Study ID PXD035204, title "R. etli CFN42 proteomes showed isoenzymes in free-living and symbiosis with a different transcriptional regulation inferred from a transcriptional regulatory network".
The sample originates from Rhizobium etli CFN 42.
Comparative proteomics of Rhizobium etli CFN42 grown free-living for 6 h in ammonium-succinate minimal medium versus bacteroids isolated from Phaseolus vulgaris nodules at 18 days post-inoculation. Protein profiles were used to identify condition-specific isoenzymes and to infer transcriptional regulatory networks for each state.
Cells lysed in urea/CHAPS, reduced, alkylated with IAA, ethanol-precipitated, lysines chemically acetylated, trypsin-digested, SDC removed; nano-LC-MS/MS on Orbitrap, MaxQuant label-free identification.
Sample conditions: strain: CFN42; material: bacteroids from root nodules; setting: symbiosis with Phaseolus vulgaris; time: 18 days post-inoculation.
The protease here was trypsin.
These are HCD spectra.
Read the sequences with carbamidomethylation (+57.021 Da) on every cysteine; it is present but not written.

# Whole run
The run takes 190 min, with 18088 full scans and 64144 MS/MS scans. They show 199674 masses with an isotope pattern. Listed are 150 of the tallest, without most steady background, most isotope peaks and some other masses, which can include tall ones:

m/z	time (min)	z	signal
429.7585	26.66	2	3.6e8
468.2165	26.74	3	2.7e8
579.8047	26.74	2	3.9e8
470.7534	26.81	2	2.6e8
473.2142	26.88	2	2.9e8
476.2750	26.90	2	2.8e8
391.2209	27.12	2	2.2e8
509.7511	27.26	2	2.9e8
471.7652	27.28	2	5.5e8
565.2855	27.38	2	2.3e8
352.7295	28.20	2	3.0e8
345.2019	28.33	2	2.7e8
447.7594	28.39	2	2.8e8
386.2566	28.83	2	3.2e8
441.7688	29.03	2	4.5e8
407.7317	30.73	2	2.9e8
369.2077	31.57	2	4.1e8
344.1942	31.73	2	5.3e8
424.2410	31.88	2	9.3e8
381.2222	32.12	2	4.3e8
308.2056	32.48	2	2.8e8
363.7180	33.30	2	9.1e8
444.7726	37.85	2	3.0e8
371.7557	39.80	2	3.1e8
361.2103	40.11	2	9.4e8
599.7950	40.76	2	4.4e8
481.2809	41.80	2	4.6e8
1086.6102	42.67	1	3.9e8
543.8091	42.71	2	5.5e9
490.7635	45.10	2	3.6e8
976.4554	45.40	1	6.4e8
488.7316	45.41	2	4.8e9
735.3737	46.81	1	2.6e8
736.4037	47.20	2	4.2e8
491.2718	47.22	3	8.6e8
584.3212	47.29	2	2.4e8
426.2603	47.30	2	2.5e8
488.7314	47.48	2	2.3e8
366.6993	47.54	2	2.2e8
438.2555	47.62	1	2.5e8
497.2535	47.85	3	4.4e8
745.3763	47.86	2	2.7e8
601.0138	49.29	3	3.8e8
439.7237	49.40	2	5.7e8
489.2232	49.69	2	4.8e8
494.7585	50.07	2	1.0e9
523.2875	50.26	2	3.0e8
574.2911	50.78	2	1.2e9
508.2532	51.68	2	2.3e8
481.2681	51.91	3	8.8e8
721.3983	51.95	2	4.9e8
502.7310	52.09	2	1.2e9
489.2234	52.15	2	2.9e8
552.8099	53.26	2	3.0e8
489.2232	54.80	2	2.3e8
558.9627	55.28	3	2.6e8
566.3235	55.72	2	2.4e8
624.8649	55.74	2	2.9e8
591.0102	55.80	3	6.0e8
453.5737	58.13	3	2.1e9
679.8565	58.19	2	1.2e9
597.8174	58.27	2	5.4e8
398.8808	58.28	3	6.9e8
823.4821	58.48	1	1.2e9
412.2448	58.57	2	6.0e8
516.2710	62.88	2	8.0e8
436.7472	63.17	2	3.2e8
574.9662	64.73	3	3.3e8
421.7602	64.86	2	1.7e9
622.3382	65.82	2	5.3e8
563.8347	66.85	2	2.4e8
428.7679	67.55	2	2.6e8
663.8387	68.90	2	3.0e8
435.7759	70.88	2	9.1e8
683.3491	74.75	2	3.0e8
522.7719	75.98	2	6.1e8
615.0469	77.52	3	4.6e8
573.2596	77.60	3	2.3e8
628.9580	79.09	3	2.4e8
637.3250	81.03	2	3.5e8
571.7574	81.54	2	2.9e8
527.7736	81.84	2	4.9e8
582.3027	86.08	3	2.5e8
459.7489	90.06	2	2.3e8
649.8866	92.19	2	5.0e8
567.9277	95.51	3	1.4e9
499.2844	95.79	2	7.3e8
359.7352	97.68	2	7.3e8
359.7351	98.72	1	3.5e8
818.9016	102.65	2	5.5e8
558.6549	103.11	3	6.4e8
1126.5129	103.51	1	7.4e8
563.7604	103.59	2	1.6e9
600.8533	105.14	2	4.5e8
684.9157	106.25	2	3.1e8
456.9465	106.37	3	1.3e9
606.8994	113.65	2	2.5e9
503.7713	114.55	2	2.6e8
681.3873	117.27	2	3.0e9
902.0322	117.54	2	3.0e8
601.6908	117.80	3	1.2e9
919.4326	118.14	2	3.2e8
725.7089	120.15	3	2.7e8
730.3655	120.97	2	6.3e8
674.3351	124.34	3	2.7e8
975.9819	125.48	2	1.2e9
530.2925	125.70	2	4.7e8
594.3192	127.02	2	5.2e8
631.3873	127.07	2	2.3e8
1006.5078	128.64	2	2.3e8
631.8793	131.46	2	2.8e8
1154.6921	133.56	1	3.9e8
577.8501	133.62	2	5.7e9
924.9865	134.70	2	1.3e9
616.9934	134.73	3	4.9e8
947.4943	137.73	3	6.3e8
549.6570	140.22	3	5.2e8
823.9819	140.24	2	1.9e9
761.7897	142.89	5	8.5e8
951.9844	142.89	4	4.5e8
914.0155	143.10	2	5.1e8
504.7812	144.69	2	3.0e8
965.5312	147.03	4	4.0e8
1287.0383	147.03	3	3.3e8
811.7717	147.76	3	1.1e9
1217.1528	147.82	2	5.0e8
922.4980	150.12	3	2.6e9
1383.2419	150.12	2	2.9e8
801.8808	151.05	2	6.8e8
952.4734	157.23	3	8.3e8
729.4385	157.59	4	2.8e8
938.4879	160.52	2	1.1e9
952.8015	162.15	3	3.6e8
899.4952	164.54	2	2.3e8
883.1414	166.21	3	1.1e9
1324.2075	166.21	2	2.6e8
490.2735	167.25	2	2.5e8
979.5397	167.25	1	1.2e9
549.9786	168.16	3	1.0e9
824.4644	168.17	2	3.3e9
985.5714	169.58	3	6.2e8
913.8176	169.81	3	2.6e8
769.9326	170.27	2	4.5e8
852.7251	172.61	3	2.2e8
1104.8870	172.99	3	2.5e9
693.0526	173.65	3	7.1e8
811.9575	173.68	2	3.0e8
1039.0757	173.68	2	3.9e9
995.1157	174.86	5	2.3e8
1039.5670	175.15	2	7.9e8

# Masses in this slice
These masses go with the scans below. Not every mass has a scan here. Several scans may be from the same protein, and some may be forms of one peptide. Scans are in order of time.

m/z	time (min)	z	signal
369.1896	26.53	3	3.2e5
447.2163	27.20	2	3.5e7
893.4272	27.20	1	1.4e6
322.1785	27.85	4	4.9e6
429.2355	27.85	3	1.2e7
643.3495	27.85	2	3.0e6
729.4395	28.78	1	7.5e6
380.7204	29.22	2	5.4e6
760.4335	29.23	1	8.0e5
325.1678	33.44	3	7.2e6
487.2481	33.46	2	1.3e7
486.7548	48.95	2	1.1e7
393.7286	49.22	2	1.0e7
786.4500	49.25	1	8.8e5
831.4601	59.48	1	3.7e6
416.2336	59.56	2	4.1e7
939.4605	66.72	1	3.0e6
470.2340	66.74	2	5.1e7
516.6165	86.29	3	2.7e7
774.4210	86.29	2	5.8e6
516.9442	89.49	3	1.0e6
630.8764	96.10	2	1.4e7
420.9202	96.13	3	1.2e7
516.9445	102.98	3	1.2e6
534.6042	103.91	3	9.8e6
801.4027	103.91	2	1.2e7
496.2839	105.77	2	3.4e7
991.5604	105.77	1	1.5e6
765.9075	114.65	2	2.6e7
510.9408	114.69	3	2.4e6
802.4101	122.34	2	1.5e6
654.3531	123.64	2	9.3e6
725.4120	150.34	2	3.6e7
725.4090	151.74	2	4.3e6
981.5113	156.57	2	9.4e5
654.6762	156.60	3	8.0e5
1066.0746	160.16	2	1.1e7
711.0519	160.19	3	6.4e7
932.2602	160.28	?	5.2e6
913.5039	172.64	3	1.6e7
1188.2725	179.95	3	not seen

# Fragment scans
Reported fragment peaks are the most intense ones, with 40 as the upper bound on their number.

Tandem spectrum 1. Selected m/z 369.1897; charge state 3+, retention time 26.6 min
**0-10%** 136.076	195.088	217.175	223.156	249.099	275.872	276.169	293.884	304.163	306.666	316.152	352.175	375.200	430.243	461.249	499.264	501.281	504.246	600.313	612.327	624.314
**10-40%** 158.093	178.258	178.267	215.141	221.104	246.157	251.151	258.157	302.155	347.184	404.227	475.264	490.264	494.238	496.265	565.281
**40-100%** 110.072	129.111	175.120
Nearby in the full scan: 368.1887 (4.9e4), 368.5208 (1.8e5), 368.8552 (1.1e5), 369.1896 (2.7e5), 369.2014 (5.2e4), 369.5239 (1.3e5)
Peak labels: immonium H at 110.072 | y1-NH3 at 158.093 | y1 at 175.120 | a2 at 223.156 | b2 at 251.151 | y2-H2O at 258.157 | y2 at 276.169 | y5++ at 306.666 | b5++ at 316.152 | b3-H2O at 347.184 | y3 at 404.227 | y4 at 475.264 | b4 at 494.238 | y5 at 612.327
Proposed sequence: HLNEHAQTR - 99%

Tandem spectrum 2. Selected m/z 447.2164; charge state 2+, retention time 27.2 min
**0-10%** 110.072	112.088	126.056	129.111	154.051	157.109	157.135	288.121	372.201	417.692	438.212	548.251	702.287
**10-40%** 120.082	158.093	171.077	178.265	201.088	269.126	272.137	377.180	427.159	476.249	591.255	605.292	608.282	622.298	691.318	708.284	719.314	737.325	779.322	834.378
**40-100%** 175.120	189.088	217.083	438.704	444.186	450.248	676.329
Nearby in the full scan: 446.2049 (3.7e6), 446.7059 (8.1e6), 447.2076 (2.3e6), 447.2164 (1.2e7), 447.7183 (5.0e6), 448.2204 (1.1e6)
Peak labels: immonium R-NH3 at 112.088 | immonium F at 120.082 | y1-H2O at 157.109 | y1-NH3 at 158.093 | y1 at 175.120 | b2 at 272.137 | b4-NH3 at 427.159 | parent-H2O++ at 438.212 | parent-NH3++ at 438.704 | b4 at 444.186 | y3 at 450.248 | y4-NH3 at 548.251 | b5 at 591.255 | y5 at 622.298 | a6 at 691.318 | b6-NH3 at 702.287 | b6 at 719.314 | y6 at 737.325
Proposed sequence: RDGDFQR - 99%

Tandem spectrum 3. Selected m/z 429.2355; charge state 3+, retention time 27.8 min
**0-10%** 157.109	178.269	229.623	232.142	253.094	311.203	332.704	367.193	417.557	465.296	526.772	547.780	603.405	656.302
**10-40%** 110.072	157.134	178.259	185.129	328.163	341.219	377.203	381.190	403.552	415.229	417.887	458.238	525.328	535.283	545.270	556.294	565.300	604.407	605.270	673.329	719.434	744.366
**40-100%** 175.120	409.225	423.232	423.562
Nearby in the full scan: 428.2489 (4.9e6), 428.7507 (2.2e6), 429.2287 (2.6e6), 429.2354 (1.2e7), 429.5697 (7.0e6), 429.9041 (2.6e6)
Peak labels: y1-H2O at 157.109 | y1 at 175.120 | y5-NH3++ at 332.704 | y5++ at 341.219 | y9+++ at 377.203 | b6++ at 381.190 | parent-H2O+++ at 423.232 | parent-NH3+++ at 423.562 | y4 at 525.328 | b9-NH3++ at 547.780 | b9++ at 556.294 | y9++ at 565.300 | b5 at 605.270
Proposed sequence: REFGDRPPRR - 90%
Another precursor seems to contribute: IAQSPEGR [z=2] - b2 at 185.129 | y2 at 232.142 | y4 at 458.238 | y5 at 545.270 | y6 at 673.329 | y7 at 744.366

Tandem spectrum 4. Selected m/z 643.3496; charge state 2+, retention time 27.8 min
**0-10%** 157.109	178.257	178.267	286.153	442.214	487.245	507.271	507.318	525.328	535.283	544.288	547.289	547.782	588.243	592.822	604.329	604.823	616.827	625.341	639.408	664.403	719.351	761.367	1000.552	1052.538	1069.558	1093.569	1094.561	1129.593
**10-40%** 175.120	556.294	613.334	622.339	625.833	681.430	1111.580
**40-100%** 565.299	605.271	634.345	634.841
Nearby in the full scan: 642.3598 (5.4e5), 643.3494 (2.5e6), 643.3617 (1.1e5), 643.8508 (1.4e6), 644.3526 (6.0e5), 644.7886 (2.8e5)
Same neutral mass as scan 3, in a different charge state and at about the same time. The peaks in common include scan 3's b5, b9++, y1, y4 and y9++.
Peak labels: y1-H2O at 157.109 | y1 at 175.120 | b2 at 286.153 | y4-H2O at 507.318 | y4 at 525.328 | b9-H2O++ at 547.289 | b9-NH3++ at 547.782 | b9++ at 556.294 | y9++ at 565.299 | b5-NH3 at 588.243 | b5 at 605.271 | parent-H2O++ at 634.345 | parent-NH3++ at 634.841 | y5-NH3 at 664.403 | y5 at 681.430 | b6 at 761.367 | y8 at 1000.552 | b9-H2O at 1093.569 | b9-NH3 at 1094.561 | b9 at 1111.580 | y9 at 1129.593
Proposed sequence: REFGDRPPRR - 99%

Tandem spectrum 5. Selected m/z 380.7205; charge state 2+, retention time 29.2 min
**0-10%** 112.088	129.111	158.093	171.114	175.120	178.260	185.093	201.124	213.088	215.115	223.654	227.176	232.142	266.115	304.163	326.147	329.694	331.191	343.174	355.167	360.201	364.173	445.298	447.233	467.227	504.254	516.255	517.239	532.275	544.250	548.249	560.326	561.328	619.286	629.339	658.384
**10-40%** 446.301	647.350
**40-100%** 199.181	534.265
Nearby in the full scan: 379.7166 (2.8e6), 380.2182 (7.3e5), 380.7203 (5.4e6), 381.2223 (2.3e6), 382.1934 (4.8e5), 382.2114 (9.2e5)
Peak labels: immonium R-NH3 at 112.088 | y1-NH3 at 158.093 | y1 at 175.120 | a2 at 199.181 | int(IS) at 201.124 | y2-NH3 at 215.115 | b2 at 227.176 | y2 at 232.142 | y3-NH3 at 343.174 | y3 at 360.201 | y4 at 447.233 | y5-H2O at 516.255 | y5-NH3 at 517.239 | y5 at 534.265 | y6-H2O at 629.339 | y6 at 647.350
Proposed sequence: LISSQGR - 98%

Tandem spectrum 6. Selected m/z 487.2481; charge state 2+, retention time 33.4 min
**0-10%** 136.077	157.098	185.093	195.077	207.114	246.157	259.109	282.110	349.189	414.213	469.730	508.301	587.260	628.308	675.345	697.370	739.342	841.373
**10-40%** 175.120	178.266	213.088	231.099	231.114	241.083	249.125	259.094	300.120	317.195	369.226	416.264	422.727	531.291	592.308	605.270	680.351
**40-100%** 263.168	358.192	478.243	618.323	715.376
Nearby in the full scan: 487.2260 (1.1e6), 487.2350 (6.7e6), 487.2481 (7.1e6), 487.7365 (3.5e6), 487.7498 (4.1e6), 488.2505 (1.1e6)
Peak labels: y1 at 175.120 | a2 at 249.125 | b2-H2O at 259.109 | y4++ at 263.168 | y6++ at 349.189 | y3 at 369.226 | y7-NH3++ at 414.213 | y7++ at 422.727 | parent-H2O++ at 478.243 | y4-NH3 at 508.301 | b5-H2O at 587.260 | b5 at 605.270 | y6-NH3 at 680.351 | y6 at 697.370
Proposed sequence: EFGDRPPR - 99%
Another precursor seems to contribute: EEPSDVAAR [z=2] - y2 at 246.157 | b2 at 259.094 | y3 at 317.195 | y4 at 416.264 | y5 at 531.291 | y6 at 618.323 | y7 at 715.376

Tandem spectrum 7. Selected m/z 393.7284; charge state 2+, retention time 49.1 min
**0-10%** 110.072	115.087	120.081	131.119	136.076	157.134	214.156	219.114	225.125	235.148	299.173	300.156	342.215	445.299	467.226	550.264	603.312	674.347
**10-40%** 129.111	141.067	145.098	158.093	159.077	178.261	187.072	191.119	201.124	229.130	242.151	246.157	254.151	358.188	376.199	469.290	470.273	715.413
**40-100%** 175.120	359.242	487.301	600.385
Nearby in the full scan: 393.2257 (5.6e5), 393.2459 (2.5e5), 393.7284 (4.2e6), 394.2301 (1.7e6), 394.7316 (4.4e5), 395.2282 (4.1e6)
Peak labels: y1-NH3 at 158.093 | a2 at 159.077 | y1 at 175.120 | b2 at 187.072 | int(LQ-CO) at 214.156 | y2-NH3 at 229.130 | int(LQ) at 242.151 | y2 at 246.157 | b3 at 300.156 | y3-NH3 at 342.215 | y3 at 359.242 | y4-H2O at 469.290 | y4-NH3 at 470.273 | y4 at 487.301 | y5 at 600.385 | y6 at 715.413
Proposed sequence: ADLQIAR - 99%

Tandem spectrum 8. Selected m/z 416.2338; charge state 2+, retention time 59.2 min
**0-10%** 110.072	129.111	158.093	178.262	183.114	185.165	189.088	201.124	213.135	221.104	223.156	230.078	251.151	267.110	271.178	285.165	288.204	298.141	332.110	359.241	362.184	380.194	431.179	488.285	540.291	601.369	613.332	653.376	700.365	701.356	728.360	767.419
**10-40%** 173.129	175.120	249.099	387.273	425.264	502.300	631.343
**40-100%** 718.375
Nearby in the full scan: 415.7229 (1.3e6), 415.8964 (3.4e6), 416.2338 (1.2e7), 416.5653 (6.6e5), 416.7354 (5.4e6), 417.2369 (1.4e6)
Peak labels: y1-NH3 at 158.093 | a2 at 173.129 | y1 at 175.120 | b2-H2O at 183.114 | b2 at 201.124 | y2-NH3 at 271.178 | y2 at 288.204 | int(SED) at 332.110 | y3 at 387.273 | int(SEDV) at 431.179 | y4 at 502.300 | y5-H2O at 613.332 | y5 at 631.343 | y6-H2O at 700.365 | y6-NH3 at 701.356 | y6 at 718.375
Proposed sequence: ISEDVLR - 99%

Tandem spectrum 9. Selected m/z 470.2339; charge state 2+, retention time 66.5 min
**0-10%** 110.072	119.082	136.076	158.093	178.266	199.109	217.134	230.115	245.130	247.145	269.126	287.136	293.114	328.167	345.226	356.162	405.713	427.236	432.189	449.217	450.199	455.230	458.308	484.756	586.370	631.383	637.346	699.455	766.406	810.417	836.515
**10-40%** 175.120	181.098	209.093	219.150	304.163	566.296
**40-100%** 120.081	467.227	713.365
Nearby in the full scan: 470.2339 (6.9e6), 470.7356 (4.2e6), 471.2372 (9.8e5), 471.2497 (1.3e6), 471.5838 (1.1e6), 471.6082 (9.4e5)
Peak labels: immonium F at 120.081 | immonium Y at 136.076 | y1-NH3 at 158.093 | y1 at 175.120 | a2 at 199.109 | b2-H2O at 209.093 | int(PF-CO) at 217.134 | int(FV-CO) at 219.150 | int(PF) at 245.130 | int(FV) at 247.145 | y2-NH3 at 287.136 | int(YE) at 293.114 | y2 at 304.163 | b3-H2O at 356.162 | y6++ at 405.713 | y3-H2O at 449.217 | y3-NH3 at 450.199 | b4-H2O at 455.230 | y3 at 467.227 | y4 at 566.296 | y5 at 713.365 | y6 at 810.417
Proposed sequence: EPFVYER - 99%

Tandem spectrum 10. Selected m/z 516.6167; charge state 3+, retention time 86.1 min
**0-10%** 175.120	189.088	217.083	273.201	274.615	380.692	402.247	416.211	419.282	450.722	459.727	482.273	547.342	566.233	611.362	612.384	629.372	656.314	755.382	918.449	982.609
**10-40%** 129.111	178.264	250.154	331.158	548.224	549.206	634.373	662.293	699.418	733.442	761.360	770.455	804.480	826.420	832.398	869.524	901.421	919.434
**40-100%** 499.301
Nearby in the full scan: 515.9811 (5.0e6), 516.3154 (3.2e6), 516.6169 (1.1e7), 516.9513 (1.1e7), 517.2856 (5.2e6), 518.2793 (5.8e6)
Peak labels: y1 at 175.120 | y4++ at 250.154 | b5-H2O++ at 274.615 | b6-H2O++ at 331.158 | b7-H2O++ at 380.692 | y3 at 402.247 | b8-H2O++ at 416.211 | b9-H2O++ at 459.727 | y4-NH3 at 482.273 | y4 at 499.301 | b5-H2O at 548.224 | b5-NH3 at 549.206 | b5 at 566.233 | y5 at 612.384 | b6-NH3 at 662.293 | y6 at 699.418 | b7-NH3 at 761.360 | y7 at 770.455 | b8-NH3 at 832.398 | y8 at 869.524 | b9-H2O at 918.449 | b9-NH3 at 919.434 | y9 at 982.609
Proposed sequence: QNDAHLVASIPQVR - 99%

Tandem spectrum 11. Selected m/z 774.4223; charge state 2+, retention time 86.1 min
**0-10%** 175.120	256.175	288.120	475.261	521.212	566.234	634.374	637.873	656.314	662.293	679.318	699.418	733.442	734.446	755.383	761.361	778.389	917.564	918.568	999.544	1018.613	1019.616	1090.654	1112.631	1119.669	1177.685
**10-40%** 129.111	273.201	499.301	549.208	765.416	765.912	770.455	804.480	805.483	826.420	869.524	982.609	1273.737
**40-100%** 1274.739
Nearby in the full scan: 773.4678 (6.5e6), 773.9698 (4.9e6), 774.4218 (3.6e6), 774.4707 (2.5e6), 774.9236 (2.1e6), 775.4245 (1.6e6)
Same neutral mass as scan 10, in a different charge state and at about the same time. Recurring here: that scan's b5, y1, y4, y6, y7, y8 and y9.
Peak labels: y1 at 175.120 | y4 at 499.301 | b5-NH3 at 549.208 | b5 at 566.234 | b6-NH3 at 662.293 | b6 at 679.318 | y6 at 699.418 | b7-NH3 at 761.361 | parent-H2O++ at 765.416 | parent-NH3++ at 765.912 | y7 at 770.455 | b7 at 778.389 | y8 at 869.524 | y9 at 982.609 | y10 at 1119.669
Proposed sequence: QNDAHLVASIPQVR - 99%

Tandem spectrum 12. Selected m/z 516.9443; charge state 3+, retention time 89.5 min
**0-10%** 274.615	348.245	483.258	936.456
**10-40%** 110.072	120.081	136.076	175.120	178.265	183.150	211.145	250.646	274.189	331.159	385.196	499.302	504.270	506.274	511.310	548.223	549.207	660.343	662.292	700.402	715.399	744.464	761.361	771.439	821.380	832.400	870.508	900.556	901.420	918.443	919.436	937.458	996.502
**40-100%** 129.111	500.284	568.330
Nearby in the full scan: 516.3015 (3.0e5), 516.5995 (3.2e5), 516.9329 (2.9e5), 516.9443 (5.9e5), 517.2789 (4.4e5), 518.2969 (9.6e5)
Against scan 11, the neutral mass is about 0.98 Da heavier. The peaks in common include scan 11's y1. Moved by the same mass: that scan's y4 to 500.284, y6 to 700.402, y7 to 771.439, y8 to 870.508.
Peak labels: immonium H at 110.072 | y1 at 175.120 | int(IP-CO) at 183.150 | int(IP) at 211.145 | y4++ at 250.646 | y2 at 274.189 | b5-H2O++ at 274.615 | b6-H2O++ at 331.159 | y4-NH3 at 483.258 | y4 at 500.284 | b5-H2O at 548.223 | b5-NH3 at 549.207 | b6-NH3 at 662.292 | y6 at 700.402 | b7-NH3 at 761.361 | y7 at 771.439 | b8-NH3 at 832.400 | y8 at 870.508 | b9-H2O at 918.443 | b9-NH3 at 919.436 | b9 at 936.456 | b9 iso1 at 937.458
Proposed sequence: QNDAHLVASIPQ[+0.9840]VR - 95%

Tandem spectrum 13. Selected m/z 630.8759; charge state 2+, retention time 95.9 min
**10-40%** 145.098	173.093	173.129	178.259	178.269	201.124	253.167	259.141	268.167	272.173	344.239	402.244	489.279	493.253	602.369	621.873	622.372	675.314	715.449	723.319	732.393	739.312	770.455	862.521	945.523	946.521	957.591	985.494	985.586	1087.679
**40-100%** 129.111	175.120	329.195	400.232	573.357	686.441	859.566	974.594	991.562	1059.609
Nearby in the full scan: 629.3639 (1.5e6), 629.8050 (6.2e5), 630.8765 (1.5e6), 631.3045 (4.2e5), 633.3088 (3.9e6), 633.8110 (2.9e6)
Peak labels: y1 at 175.120 | b2-NH3 at 253.167 | y2-NH3 at 259.141 | y5 at 489.279 | y6 at 602.369 | parent-H2O++ at 621.873 | parent-NH3++ at 622.372 | y7 at 715.449 | y8 at 862.521 | a9 at 957.591 | b9 at 985.586 | y9 at 991.562
Proposed sequence: LREFILGGVTR - 99%

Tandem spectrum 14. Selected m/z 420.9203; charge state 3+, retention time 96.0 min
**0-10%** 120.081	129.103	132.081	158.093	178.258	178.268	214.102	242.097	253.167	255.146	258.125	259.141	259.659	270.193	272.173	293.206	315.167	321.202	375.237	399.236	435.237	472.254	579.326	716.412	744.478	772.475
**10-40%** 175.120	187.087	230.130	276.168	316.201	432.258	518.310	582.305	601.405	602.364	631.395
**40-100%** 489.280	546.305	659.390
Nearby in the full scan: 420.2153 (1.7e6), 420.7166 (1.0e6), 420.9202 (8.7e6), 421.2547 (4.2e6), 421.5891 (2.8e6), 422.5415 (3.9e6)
Same neutral mass as scan 13, in a different charge state and at about the same time. The peaks in common include scan 13's y1, y5 and y6.
Peak labels: immonium F at 120.081 | y1-NH3 at 158.093 | y1 at 175.120 | b2-NH3 at 253.167 | y2-NH3 at 259.141 | b2 at 270.193 | y2 at 276.168 | int(GGVT) at 315.167 | y3 at 375.237 | b3 at 399.236 | y4 at 432.258 | y5-NH3 at 472.254 | y5 at 489.280 | a4 at 518.310 | b4 at 546.305 | y6 at 602.364 | a5 at 631.395 | b5 at 659.390 | a6 at 744.478 | b6 at 772.475
Proposed sequence: LREFILGGVTR - 99%

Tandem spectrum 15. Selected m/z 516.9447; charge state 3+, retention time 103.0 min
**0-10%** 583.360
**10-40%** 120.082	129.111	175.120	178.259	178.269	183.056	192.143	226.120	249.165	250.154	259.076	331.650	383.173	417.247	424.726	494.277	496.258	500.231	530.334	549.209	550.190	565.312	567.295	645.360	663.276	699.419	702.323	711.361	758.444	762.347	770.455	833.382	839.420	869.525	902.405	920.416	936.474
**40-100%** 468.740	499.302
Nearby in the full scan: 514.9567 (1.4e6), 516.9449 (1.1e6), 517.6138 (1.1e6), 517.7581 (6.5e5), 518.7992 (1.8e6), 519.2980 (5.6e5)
Relative to scan 11, the neutral mass is about 0.98 Da heavier. The peaks in common include scan 11's y1, y4, y6, y7 and y8.
Peak labels: y1 at 175.120 | y4++ at 250.154 | b6-H2O++ at 331.650 | y4 at 499.302 | b5-H2O at 549.209 | b5-NH3 at 550.190 | b6-NH3 at 663.276 | y6 at 699.419 | b7-NH3 at 762.347 | y7 at 770.455 | b8-NH3 at 833.382 | y8 at 869.525 | b9-NH3 at 920.416
Proposed sequence: QN[+0.9840]DAHLVASIPQVR - 85%

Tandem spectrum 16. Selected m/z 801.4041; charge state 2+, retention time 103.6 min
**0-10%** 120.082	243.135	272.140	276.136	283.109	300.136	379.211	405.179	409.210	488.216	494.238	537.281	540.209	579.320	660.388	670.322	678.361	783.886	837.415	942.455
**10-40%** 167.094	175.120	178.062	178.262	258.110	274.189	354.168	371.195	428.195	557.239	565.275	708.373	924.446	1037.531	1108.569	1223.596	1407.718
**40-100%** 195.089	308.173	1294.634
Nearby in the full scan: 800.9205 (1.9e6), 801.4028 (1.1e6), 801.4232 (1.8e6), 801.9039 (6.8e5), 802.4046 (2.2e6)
Peak labels: immonium F at 120.082 | a2 at 167.094 | y1 at 175.120 | b2 at 195.089 | int(ADA) at 258.110 | y2 at 274.189 | b3 at 308.173 | int(IADA) at 371.195 | b4 at 379.211 | b5 at 494.238 | a6 at 537.281 | b6 at 565.275 | b7 at 678.361 | y6 at 708.373 | y7 at 837.415 | y8 at 924.446 | y9 at 1037.531 | y10 at 1108.569 | y11 at 1223.596 | y12 at 1294.634 | y13 at 1407.718
Proposed sequence: GHIADAISETGFEVR - 99%

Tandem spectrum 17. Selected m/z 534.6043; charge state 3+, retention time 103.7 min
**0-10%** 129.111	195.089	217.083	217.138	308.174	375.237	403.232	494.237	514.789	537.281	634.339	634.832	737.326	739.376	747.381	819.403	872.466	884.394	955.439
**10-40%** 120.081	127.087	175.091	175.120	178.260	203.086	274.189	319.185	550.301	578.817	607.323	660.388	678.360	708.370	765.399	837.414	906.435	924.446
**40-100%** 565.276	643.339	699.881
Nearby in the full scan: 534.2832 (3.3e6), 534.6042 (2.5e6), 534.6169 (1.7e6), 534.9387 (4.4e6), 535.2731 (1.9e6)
The same neutral mass as scan 16, at another charge and at about the same time. The peaks in common include scan 16's b5, b6, b7, y1, y2, y6, y7 and y8.
Peak labels: immonium F at 120.081 | y1 at 175.120 | b2 at 195.089 | int(SE) at 217.083 | y2 at 274.189 | b3 at 308.174 | y3 at 403.232 | b5 at 494.237 | a6 at 537.281 | y4 at 550.301 | b6 at 565.276 | y5 at 607.323 | b7 at 678.360 | y6 at 708.370 | b8-H2O at 747.381 | b8 at 765.399 | y7-H2O at 819.403 | y7 at 837.414 | y8-H2O at 906.435 | y8 at 924.446
Proposed sequence: GHIADAISETGFEVR - 99%

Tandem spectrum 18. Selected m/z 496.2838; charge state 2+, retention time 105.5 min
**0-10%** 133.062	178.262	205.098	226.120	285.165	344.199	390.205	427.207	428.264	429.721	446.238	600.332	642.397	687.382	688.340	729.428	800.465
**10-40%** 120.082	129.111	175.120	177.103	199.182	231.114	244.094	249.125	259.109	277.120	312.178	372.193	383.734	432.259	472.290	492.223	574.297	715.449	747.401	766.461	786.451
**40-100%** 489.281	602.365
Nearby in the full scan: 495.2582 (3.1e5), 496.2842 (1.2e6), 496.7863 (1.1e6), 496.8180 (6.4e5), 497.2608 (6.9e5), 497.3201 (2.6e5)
Compared with scan 13, this peptide measures about 269.18 Da lighter. Recurring here: scan 13's y1, y5, y6 and y7.
Peak labels: immonium F at 120.082 | y1 at 175.120 | a2 at 249.125 | b2-H2O at 259.109 | b2 at 277.120 | b3-H2O at 372.193 | b3 at 390.205 | y4 at 432.259 | y5 at 489.281 | y6 at 602.365 | y7 at 715.449
Proposed sequence: EFILGGVTR - 99%
Another precursor seems to contribute: GFGSGLPSLR [z=2] - b2 at 205.098 | y4 at 472.290 | y6 at 642.397 | y7 at 729.428 | y8 at 786.451

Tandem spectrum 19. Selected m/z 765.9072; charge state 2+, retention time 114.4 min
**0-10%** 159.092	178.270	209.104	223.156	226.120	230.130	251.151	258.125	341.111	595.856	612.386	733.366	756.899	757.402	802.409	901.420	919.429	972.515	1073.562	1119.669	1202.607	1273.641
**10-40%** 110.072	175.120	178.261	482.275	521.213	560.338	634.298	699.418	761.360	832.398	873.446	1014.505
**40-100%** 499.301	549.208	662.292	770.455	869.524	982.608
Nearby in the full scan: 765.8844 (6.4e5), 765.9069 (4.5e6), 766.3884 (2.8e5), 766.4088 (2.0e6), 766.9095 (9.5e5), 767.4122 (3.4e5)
Relative to scan 10, the neutral mass is about 17.03 Da lighter. The peaks in common include that scan's y1, y4, y5, y6, y7, y8 and y9. Moved by the same mass: that scan's b5 to 549.208.
Peak labels: immonium H at 110.072 | y1 at 175.120 | int(AH) at 209.104 | int(HL-CO) at 223.156 | int(PQ) at 226.120 | int(HL) at 251.151 | b3 at 341.111 | y4-NH3 at 482.275 | y4 at 499.301 | a5 at 521.213 | b5 at 549.208 | y10++ at 560.338 | y11++ at 595.856 | y5 at 612.386 | a6 at 634.298 | b6 at 662.292 | y6 at 699.418 | a7 at 733.366 | parent-H2O++ at 756.899 | parent-NH3++ at 757.402 | b7 at 761.360 | y7 at 770.455 | b8 at 832.398 | y8 at 869.524 | b9-H2O at 901.420 | b9 at 919.429 | y9 at 982.608 | b10-H2O at 1014.505 | y10 at 1119.669
Proposed sequence: [-17.0265]-QNDAHLVASIPQVR - 99%

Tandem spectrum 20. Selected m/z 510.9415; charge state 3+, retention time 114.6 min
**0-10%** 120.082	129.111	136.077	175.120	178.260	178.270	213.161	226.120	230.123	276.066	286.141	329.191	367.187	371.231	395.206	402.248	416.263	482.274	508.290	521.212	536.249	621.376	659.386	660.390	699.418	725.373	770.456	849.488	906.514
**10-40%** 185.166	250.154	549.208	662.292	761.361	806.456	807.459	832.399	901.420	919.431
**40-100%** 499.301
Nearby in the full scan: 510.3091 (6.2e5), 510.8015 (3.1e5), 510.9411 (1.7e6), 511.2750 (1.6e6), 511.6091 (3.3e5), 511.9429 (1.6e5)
The same neutral mass as scan 19, at another charge and at about the same time. Shared peaks include scan 19's b6, b7, b8, b9, y1, y4, y6 and y7.
Peak labels: y1 at 175.120 | int(LV-CO) at 185.166 | int(LV) at 213.161 | int(PQ) at 226.120 | y4++ at 250.154 | int(LVAS) at 371.231 | y3 at 402.248 | y4-NH3 at 482.274 | y4 at 499.301 | a5 at 521.212 | b5 at 549.208 | b6 at 662.292 | y6 at 699.418 | b7 at 761.361 | y7 at 770.456 | b8 at 832.399 | b9-H2O at 901.420 | b9 at 919.431
Proposed sequence: [-17.0265]-QNDAHLVASIPQVR - 99%

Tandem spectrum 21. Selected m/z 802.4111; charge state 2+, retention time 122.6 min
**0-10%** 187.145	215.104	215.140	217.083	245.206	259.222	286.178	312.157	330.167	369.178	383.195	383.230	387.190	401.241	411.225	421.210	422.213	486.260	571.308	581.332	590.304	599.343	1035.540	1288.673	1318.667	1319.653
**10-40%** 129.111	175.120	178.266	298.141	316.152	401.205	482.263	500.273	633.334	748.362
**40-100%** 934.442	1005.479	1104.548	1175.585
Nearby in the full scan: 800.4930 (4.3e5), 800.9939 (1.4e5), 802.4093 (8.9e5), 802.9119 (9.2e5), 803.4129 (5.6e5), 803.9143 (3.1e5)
Peak labels: y1 at 175.120 | int(TI-CO) at 187.145 | b2 at 215.104 | int(TI) at 215.140 | int(DT) at 217.083 | int(TIA) at 286.178 | b3-H2O at 298.141 | int(DTI-H2O) at 312.157 | b3 at 316.152 | int(DTI) at 330.167 | int(DTIA) at 401.205 | b4-H2O at 411.225 | b5-H2O at 482.263 | b5 at 500.273 | b6-H2O at 581.332 | b6 at 599.343 | y7 at 633.334 | y8 at 748.362 | y9 at 934.442 | y10 at 1005.479 | y11 at 1104.548 | y12 at 1175.585 | y13 at 1288.673
Proposed sequence: VDTIAVAWDGSATAAR - 99%

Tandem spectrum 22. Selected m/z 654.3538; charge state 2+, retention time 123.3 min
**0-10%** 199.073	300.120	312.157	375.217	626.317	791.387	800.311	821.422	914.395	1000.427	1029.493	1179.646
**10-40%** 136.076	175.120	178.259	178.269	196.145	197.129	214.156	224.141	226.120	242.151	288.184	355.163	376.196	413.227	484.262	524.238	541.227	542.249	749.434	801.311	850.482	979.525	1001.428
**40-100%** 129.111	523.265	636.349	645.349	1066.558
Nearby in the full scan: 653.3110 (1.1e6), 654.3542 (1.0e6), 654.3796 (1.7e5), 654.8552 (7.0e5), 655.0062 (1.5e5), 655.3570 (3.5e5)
Peak labels: y1 at 175.120 | a2 at 214.156 | b2-H2O at 224.141 | b2 at 242.151 | b3-NH3 at 312.157 | y7++ at 375.217 | y4 at 376.196 | y5 at 523.265 | b5-NH3 at 542.249 | y6 at 636.349 | parent-H2O++ at 645.349 | y7 at 749.434 | y8 at 850.482 | y9 at 979.525 | y10 at 1066.558 | y11 at 1179.646
Proposed sequence: QLSETLLFGSGR - 99%

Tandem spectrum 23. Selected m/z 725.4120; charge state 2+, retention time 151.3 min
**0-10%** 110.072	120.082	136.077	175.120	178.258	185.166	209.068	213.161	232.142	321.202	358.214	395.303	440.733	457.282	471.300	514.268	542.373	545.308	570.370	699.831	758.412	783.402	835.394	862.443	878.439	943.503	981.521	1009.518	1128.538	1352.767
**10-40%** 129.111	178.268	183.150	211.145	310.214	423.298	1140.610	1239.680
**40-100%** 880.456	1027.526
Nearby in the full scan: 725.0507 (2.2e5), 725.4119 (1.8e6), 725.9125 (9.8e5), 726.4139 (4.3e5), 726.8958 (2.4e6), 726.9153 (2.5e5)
Peak labels: immonium F at 120.082 | immonium Y at 136.077 | y1 at 175.120 | a2 at 183.150 | int(LV-CO) at 185.166 | b2 at 211.145 | int(LV) at 213.161 | b3 at 310.214 | int(LFP) at 358.214 | a4 at 395.303 | b4 at 423.298 | y8++ at 440.733 | int(VLFP) at 457.282 | y9++ at 514.268 | a5 at 542.373 | b5 at 570.370 | y7 at 783.402 | y8-H2O at 862.443 | y8 at 880.456 | y9-H2O at 1009.518 | y9 at 1027.526 | y10 at 1140.610 | y11 at 1239.680 | y12 at 1352.767
Proposed sequence: PLVLFPATSVYSR - 99%

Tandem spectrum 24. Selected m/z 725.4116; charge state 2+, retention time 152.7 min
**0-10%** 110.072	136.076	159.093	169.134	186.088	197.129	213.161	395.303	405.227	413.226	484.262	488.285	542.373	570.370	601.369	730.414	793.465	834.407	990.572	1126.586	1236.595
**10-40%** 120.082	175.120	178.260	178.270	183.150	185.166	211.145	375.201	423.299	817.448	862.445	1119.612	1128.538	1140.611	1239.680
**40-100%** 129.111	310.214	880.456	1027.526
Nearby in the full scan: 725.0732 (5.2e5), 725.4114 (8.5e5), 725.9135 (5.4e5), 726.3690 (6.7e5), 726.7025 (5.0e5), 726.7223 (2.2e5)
Same precursor as scan 23. Shared peaks include scan 23's b3, b4, b5, y1, y8, y9, y10 and y11.
Peak labels: immonium F at 120.082 | immonium Y at 136.076 | y1 at 175.120 | a2 at 183.150 | int(LV-CO) at 185.166 | b2 at 211.145 | int(LV) at 213.161 | b3 at 310.214 | a4 at 395.303 | b4 at 423.299 | a5 at 542.373 | b5 at 570.370 | y8-H2O at 862.445 | y8 at 880.456 | y9 at 1027.526 | y10 at 1140.611 | y11 at 1239.680
Proposed sequence: PLVLFPATSVYSR - 90%

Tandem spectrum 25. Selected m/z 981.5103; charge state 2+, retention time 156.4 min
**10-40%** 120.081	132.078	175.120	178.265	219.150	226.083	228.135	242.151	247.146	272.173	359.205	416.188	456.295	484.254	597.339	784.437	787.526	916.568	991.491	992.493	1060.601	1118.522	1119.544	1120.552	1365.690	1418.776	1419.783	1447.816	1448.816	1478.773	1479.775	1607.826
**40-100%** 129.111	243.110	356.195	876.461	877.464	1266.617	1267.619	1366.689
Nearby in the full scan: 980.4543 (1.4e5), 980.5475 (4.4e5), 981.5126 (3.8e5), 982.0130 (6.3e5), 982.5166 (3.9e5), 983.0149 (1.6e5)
Peak labels: immonium F at 120.081 | y1 at 175.120 | b2-NH3 at 226.083 | b2 at 243.110 | y2 at 272.173 | b3 at 356.195 | y3 at 359.205 | b4 at 484.254 | b5 at 597.339 | y8 at 876.461 | y8 iso1 at 877.464 | y9 at 991.491 | y10 at 1119.544 | y11 at 1266.617 | y12 at 1365.690 | y13 at 1478.773
Proposed sequence: NQLQIVFQDPYGSLSPR - 99%

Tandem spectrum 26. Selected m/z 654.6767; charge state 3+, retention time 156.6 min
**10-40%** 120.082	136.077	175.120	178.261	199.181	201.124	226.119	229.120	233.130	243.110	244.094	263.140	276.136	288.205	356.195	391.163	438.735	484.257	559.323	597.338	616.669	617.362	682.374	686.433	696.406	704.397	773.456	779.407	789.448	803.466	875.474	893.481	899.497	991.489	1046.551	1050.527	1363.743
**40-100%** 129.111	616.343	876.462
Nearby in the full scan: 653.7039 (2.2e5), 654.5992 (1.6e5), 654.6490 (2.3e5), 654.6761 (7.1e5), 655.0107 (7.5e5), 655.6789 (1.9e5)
The same neutral mass as scan 25, at another charge and at about the same time. Recurring here: that scan's b2, b3, b4, b5, y1, y8 and y9.
Peak labels: immonium F at 120.082 | immonium Y at 136.077 | y1 at 175.120 | int(SL) at 201.124 | b2 at 243.110 | int(QD) at 244.094 | int(FQ) at 276.136 | b3 at 356.195 | int(FQD) at 391.163 | y8++ at 438.735 | b4 at 484.257 | y5 at 559.323 | b5 at 597.338 | y6 at 616.343 | b6 at 696.406 | y7 at 779.407 | y8 at 876.462 | y9 at 991.489
Proposed sequence: NQLQIVFQDPYGSLSPR - 99%

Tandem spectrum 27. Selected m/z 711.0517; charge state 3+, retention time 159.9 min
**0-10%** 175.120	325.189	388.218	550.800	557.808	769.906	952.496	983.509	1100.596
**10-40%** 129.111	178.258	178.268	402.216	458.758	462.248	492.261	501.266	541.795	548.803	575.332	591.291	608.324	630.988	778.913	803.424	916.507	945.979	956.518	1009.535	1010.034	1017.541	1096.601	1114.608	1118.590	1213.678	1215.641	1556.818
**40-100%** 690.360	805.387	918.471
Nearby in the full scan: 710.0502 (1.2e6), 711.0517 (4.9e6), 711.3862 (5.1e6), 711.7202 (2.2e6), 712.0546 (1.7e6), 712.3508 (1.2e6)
Peak labels: y1 at 175.120 | int(PQV) at 325.189 | b8++ at 458.758 | y3 at 462.248 | b10-H2O++ at 548.803 | b10++ at 557.808 | b5 at 575.332 | y4 at 591.291 | y10++ at 608.324 | y5 at 690.360 | y13-H2O++ at 769.906 | y13++ at 778.913 | y6 at 805.387 | b8 at 916.507 | y7 at 918.471 | y16-NH3++ at 952.496 | y17++ at 1009.535 | y17++ iso1 at 1010.034 | y8 at 1017.541 | b10-H2O at 1096.601 | b10 at 1114.608 | y9 at 1118.590 | b11 at 1213.678 | y10 at 1215.641 | y13 at 1556.818
Proposed sequence: IPQVHPPFPTVIDVETWR - 99%

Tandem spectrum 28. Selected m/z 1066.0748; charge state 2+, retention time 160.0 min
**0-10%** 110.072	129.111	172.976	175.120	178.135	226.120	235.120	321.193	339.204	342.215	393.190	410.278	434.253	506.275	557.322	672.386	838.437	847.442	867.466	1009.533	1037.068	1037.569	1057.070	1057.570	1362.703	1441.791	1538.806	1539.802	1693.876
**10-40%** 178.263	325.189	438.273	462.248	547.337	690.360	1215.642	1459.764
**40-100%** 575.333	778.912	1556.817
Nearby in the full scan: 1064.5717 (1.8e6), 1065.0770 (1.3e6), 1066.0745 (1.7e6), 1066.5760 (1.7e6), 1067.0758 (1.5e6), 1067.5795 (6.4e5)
The same neutral mass as scan 27, in a different charge state and at about the same time. Recurring here: that scan's b5, y1, y3, y5, y10, y13, y13++ and y17++.
Peak labels: immonium H at 110.072 | y1 at 175.120 | int(PQ) at 226.120 | int(HP) at 235.120 | b3-H2O at 321.193 | int(PQV) at 325.189 | b3 at 339.204 | a4 at 410.278 | b4 at 438.273 | y3 at 462.248 | a5 at 547.337 | b5-H2O at 557.322 | b5 at 575.333 | b6 at 672.386 | y5 at 690.360 | y13++ at 778.912 | y14-H2O++ at 838.437 | y14++ at 847.442 | y17++ at 1009.533 | parent-H2O++ at 1057.070 | parent-NH3++ at 1057.570 | y10 at 1215.642 | y11 at 1362.703 | b13 at 1441.791 | y12 at 1459.764 | y13-H2O at 1538.806 | y13-NH3 at 1539.802 | y13 at 1556.817 | y14 at 1693.876
Proposed sequence: IPQVHPPFPTVIDVETWR - 99%

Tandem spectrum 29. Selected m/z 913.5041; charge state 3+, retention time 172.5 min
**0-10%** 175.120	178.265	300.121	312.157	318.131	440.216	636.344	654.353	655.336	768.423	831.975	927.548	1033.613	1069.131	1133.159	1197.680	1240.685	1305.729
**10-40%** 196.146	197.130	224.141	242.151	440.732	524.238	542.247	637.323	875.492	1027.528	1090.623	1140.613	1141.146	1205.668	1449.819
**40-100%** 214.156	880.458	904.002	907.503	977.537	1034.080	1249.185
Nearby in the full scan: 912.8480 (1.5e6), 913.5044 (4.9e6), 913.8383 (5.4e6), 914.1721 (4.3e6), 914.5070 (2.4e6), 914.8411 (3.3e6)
Relative to scan 23, this peptide measures about 1288.68 Da heavier. Shared peaks include scan 23's y1, y8, y8++, y9 and y10.
Peak labels: y1 at 175.120 | a2 at 214.156 | b2-H2O at 224.141 | b2 at 242.151 | int(SET-H2O) at 300.121 | b3-NH3 at 312.157 | int(SET) at 318.131 | b4-H2O at 440.216 | y8++ at 440.732 | b5-NH3 at 542.247 | b12-H2O++ at 636.344 | b6-H2O at 654.353 | b6-NH3 at 655.336 | b7-NH3 at 768.423 | y15++ at 831.975 | y16++ at 875.492 | y8 at 880.458 | y17++ at 904.002 | parent-H2O+++ at 907.503 | y18++ at 977.537 | y9 at 1027.528 | y19++ at 1034.080 | y20++ at 1090.623 | y10 at 1140.613 | y21++ at 1141.146 | y22++ at 1205.668 | y23++ at 1249.185 | y24++ at 1305.729 | y13 at 1449.819
Proposed sequence: QLSETLLFGSGRPLVLFPATSVYSR - 99%

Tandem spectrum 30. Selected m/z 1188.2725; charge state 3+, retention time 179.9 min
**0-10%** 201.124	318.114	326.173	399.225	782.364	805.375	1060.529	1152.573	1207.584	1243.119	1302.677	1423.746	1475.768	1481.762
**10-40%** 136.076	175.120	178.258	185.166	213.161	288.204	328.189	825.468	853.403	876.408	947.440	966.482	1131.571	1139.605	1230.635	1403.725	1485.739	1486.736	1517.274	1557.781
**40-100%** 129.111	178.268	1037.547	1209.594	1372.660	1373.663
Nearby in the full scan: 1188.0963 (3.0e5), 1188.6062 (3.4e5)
Peak labels: nothing assigned
Proposed sequence: no peptide assigned

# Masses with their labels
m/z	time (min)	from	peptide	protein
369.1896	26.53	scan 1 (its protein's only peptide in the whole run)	HLNEHAQTR	Probable NADH-ubiquinone oxidoreductase protein (Q2K3V0) (rests on one peptide)
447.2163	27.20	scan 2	RDGDFQR	rpsF
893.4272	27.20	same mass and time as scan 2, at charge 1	RDGDFQR	rpsF
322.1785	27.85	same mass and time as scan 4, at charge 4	REFGDRPPRR	rpsF
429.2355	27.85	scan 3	REFGDRPPRR	rpsF
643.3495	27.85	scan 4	REFGDRPPRR	rpsF
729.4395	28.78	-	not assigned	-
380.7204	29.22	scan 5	LISSQGR	Probable peptide ABC transporter, ATP binding protein (Q2KDT3)
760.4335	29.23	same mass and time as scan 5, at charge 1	LISSQGR	Probable peptide ABC transporter, ATP binding protein (Q2KDT3)
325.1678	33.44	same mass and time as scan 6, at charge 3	EFGDRPPR	rpsF
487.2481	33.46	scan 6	EFGDRPPR	rpsF
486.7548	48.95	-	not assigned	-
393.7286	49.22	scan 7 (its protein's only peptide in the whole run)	ADLQIAR	Hypothetical conserved protein (Q2KA03) (rests on one peptide)
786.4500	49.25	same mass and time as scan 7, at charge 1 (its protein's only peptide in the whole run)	ADLQIAR	Hypothetical conserved protein (Q2KA03) (rests on one peptide)
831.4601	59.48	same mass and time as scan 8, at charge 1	ISEDVLR	rpsF
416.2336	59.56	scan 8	ISEDVLR	rpsF
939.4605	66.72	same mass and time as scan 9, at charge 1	EPFVYER	Universal stress UspA protein (Q8KKU4)
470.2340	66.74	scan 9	EPFVYER	Universal stress UspA protein (Q8KKU4)
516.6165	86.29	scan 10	QNDAHLVASIPQVR	Universal stress UspA protein (Q8KKU4)
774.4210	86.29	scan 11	QNDAHLVASIPQVR	Universal stress UspA protein (Q8KKU4)
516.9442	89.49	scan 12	QNDAHLVASIPQ[+0.9840]VR	Universal stress UspA protein (Q8KKU4)
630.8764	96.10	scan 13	LREFILGGVTR	Universal stress UspA protein (Q8KKU4)
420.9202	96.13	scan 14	LREFILGGVTR	Universal stress UspA protein (Q8KKU4)
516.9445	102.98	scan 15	QN[+0.9840]DAHLVASIPQVR	Universal stress UspA protein (Q8KKU4)
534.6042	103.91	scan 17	GHIADAISETGFEVR	Universal stress UspA protein (Q8KKU4)
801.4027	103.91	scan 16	GHIADAISETGFEVR	Universal stress UspA protein (Q8KKU4)
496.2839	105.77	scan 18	EFILGGVTR	Universal stress UspA protein (Q8KKU4)
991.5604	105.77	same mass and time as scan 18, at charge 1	EFILGGVTR	Universal stress UspA protein (Q8KKU4)
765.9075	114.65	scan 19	[-17.0265]-QNDAHLVASIPQVR	Universal stress UspA protein (Q8KKU4)
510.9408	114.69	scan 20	[-17.0265]-QNDAHLVASIPQVR	Universal stress UspA protein (Q8KKU4)
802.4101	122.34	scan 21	VDTIAVAWDGSATAAR	Universal stress UspA protein (Q8KKU4)
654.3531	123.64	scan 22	QLSETLLFGSGR	Universal stress UspA protein (Q8KKU4)
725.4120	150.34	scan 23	PLVLFPATSVYSR	Universal stress UspA protein (Q8KKU4)
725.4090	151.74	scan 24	PLVLFPATSVYSR	Universal stress UspA protein (Q8KKU4)
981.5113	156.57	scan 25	NQLQIVFQDPYGSLSPR	Probable peptide ABC transporter, ATP binding protein (Q2KDT3)
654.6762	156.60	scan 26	NQLQIVFQDPYGSLSPR	Probable peptide ABC transporter, ATP binding protein (Q2KDT3)
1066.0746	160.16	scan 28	IPQVHPPFPTVIDVETWR	Universal stress UspA protein (Q8KKU4)
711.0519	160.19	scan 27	IPQVHPPFPTVIDVETWR	Universal stress UspA protein (Q8KKU4)
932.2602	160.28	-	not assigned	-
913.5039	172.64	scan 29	QLSETLLFGSGRPLVLFPATSVYSR	Universal stress UspA protein (Q8KKU4)
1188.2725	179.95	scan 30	not assigned	-

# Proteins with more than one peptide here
- Scans 2, 3, 4, 6 and 8: 4 peptides of Small ribosomal subunit protein bS6 (rpsF, Q2KA93). These scans cover residues 81-87 and 124-139 of its 152 residues.
- Scans 5, 25 and 26: 2 peptides of Probable peptide ABC transporter, ATP binding protein (RHE_CH00178, Q2KDT3). These scans cover residues 335-341 and 362-378 of its 542 residues.
- Scans 9, 10, 11, 12, 13, 14, 15, 16, 17, 18, 19, 20, 21, 22, 23, 24, 27, 28 and 29: 10 peptides of Universal stress UspA protein (RHE_PD00016, Q8KKU4). These scans cover residues 30-61, 77-91, 99-105, 126-166 and 249-259 of its 273 residues.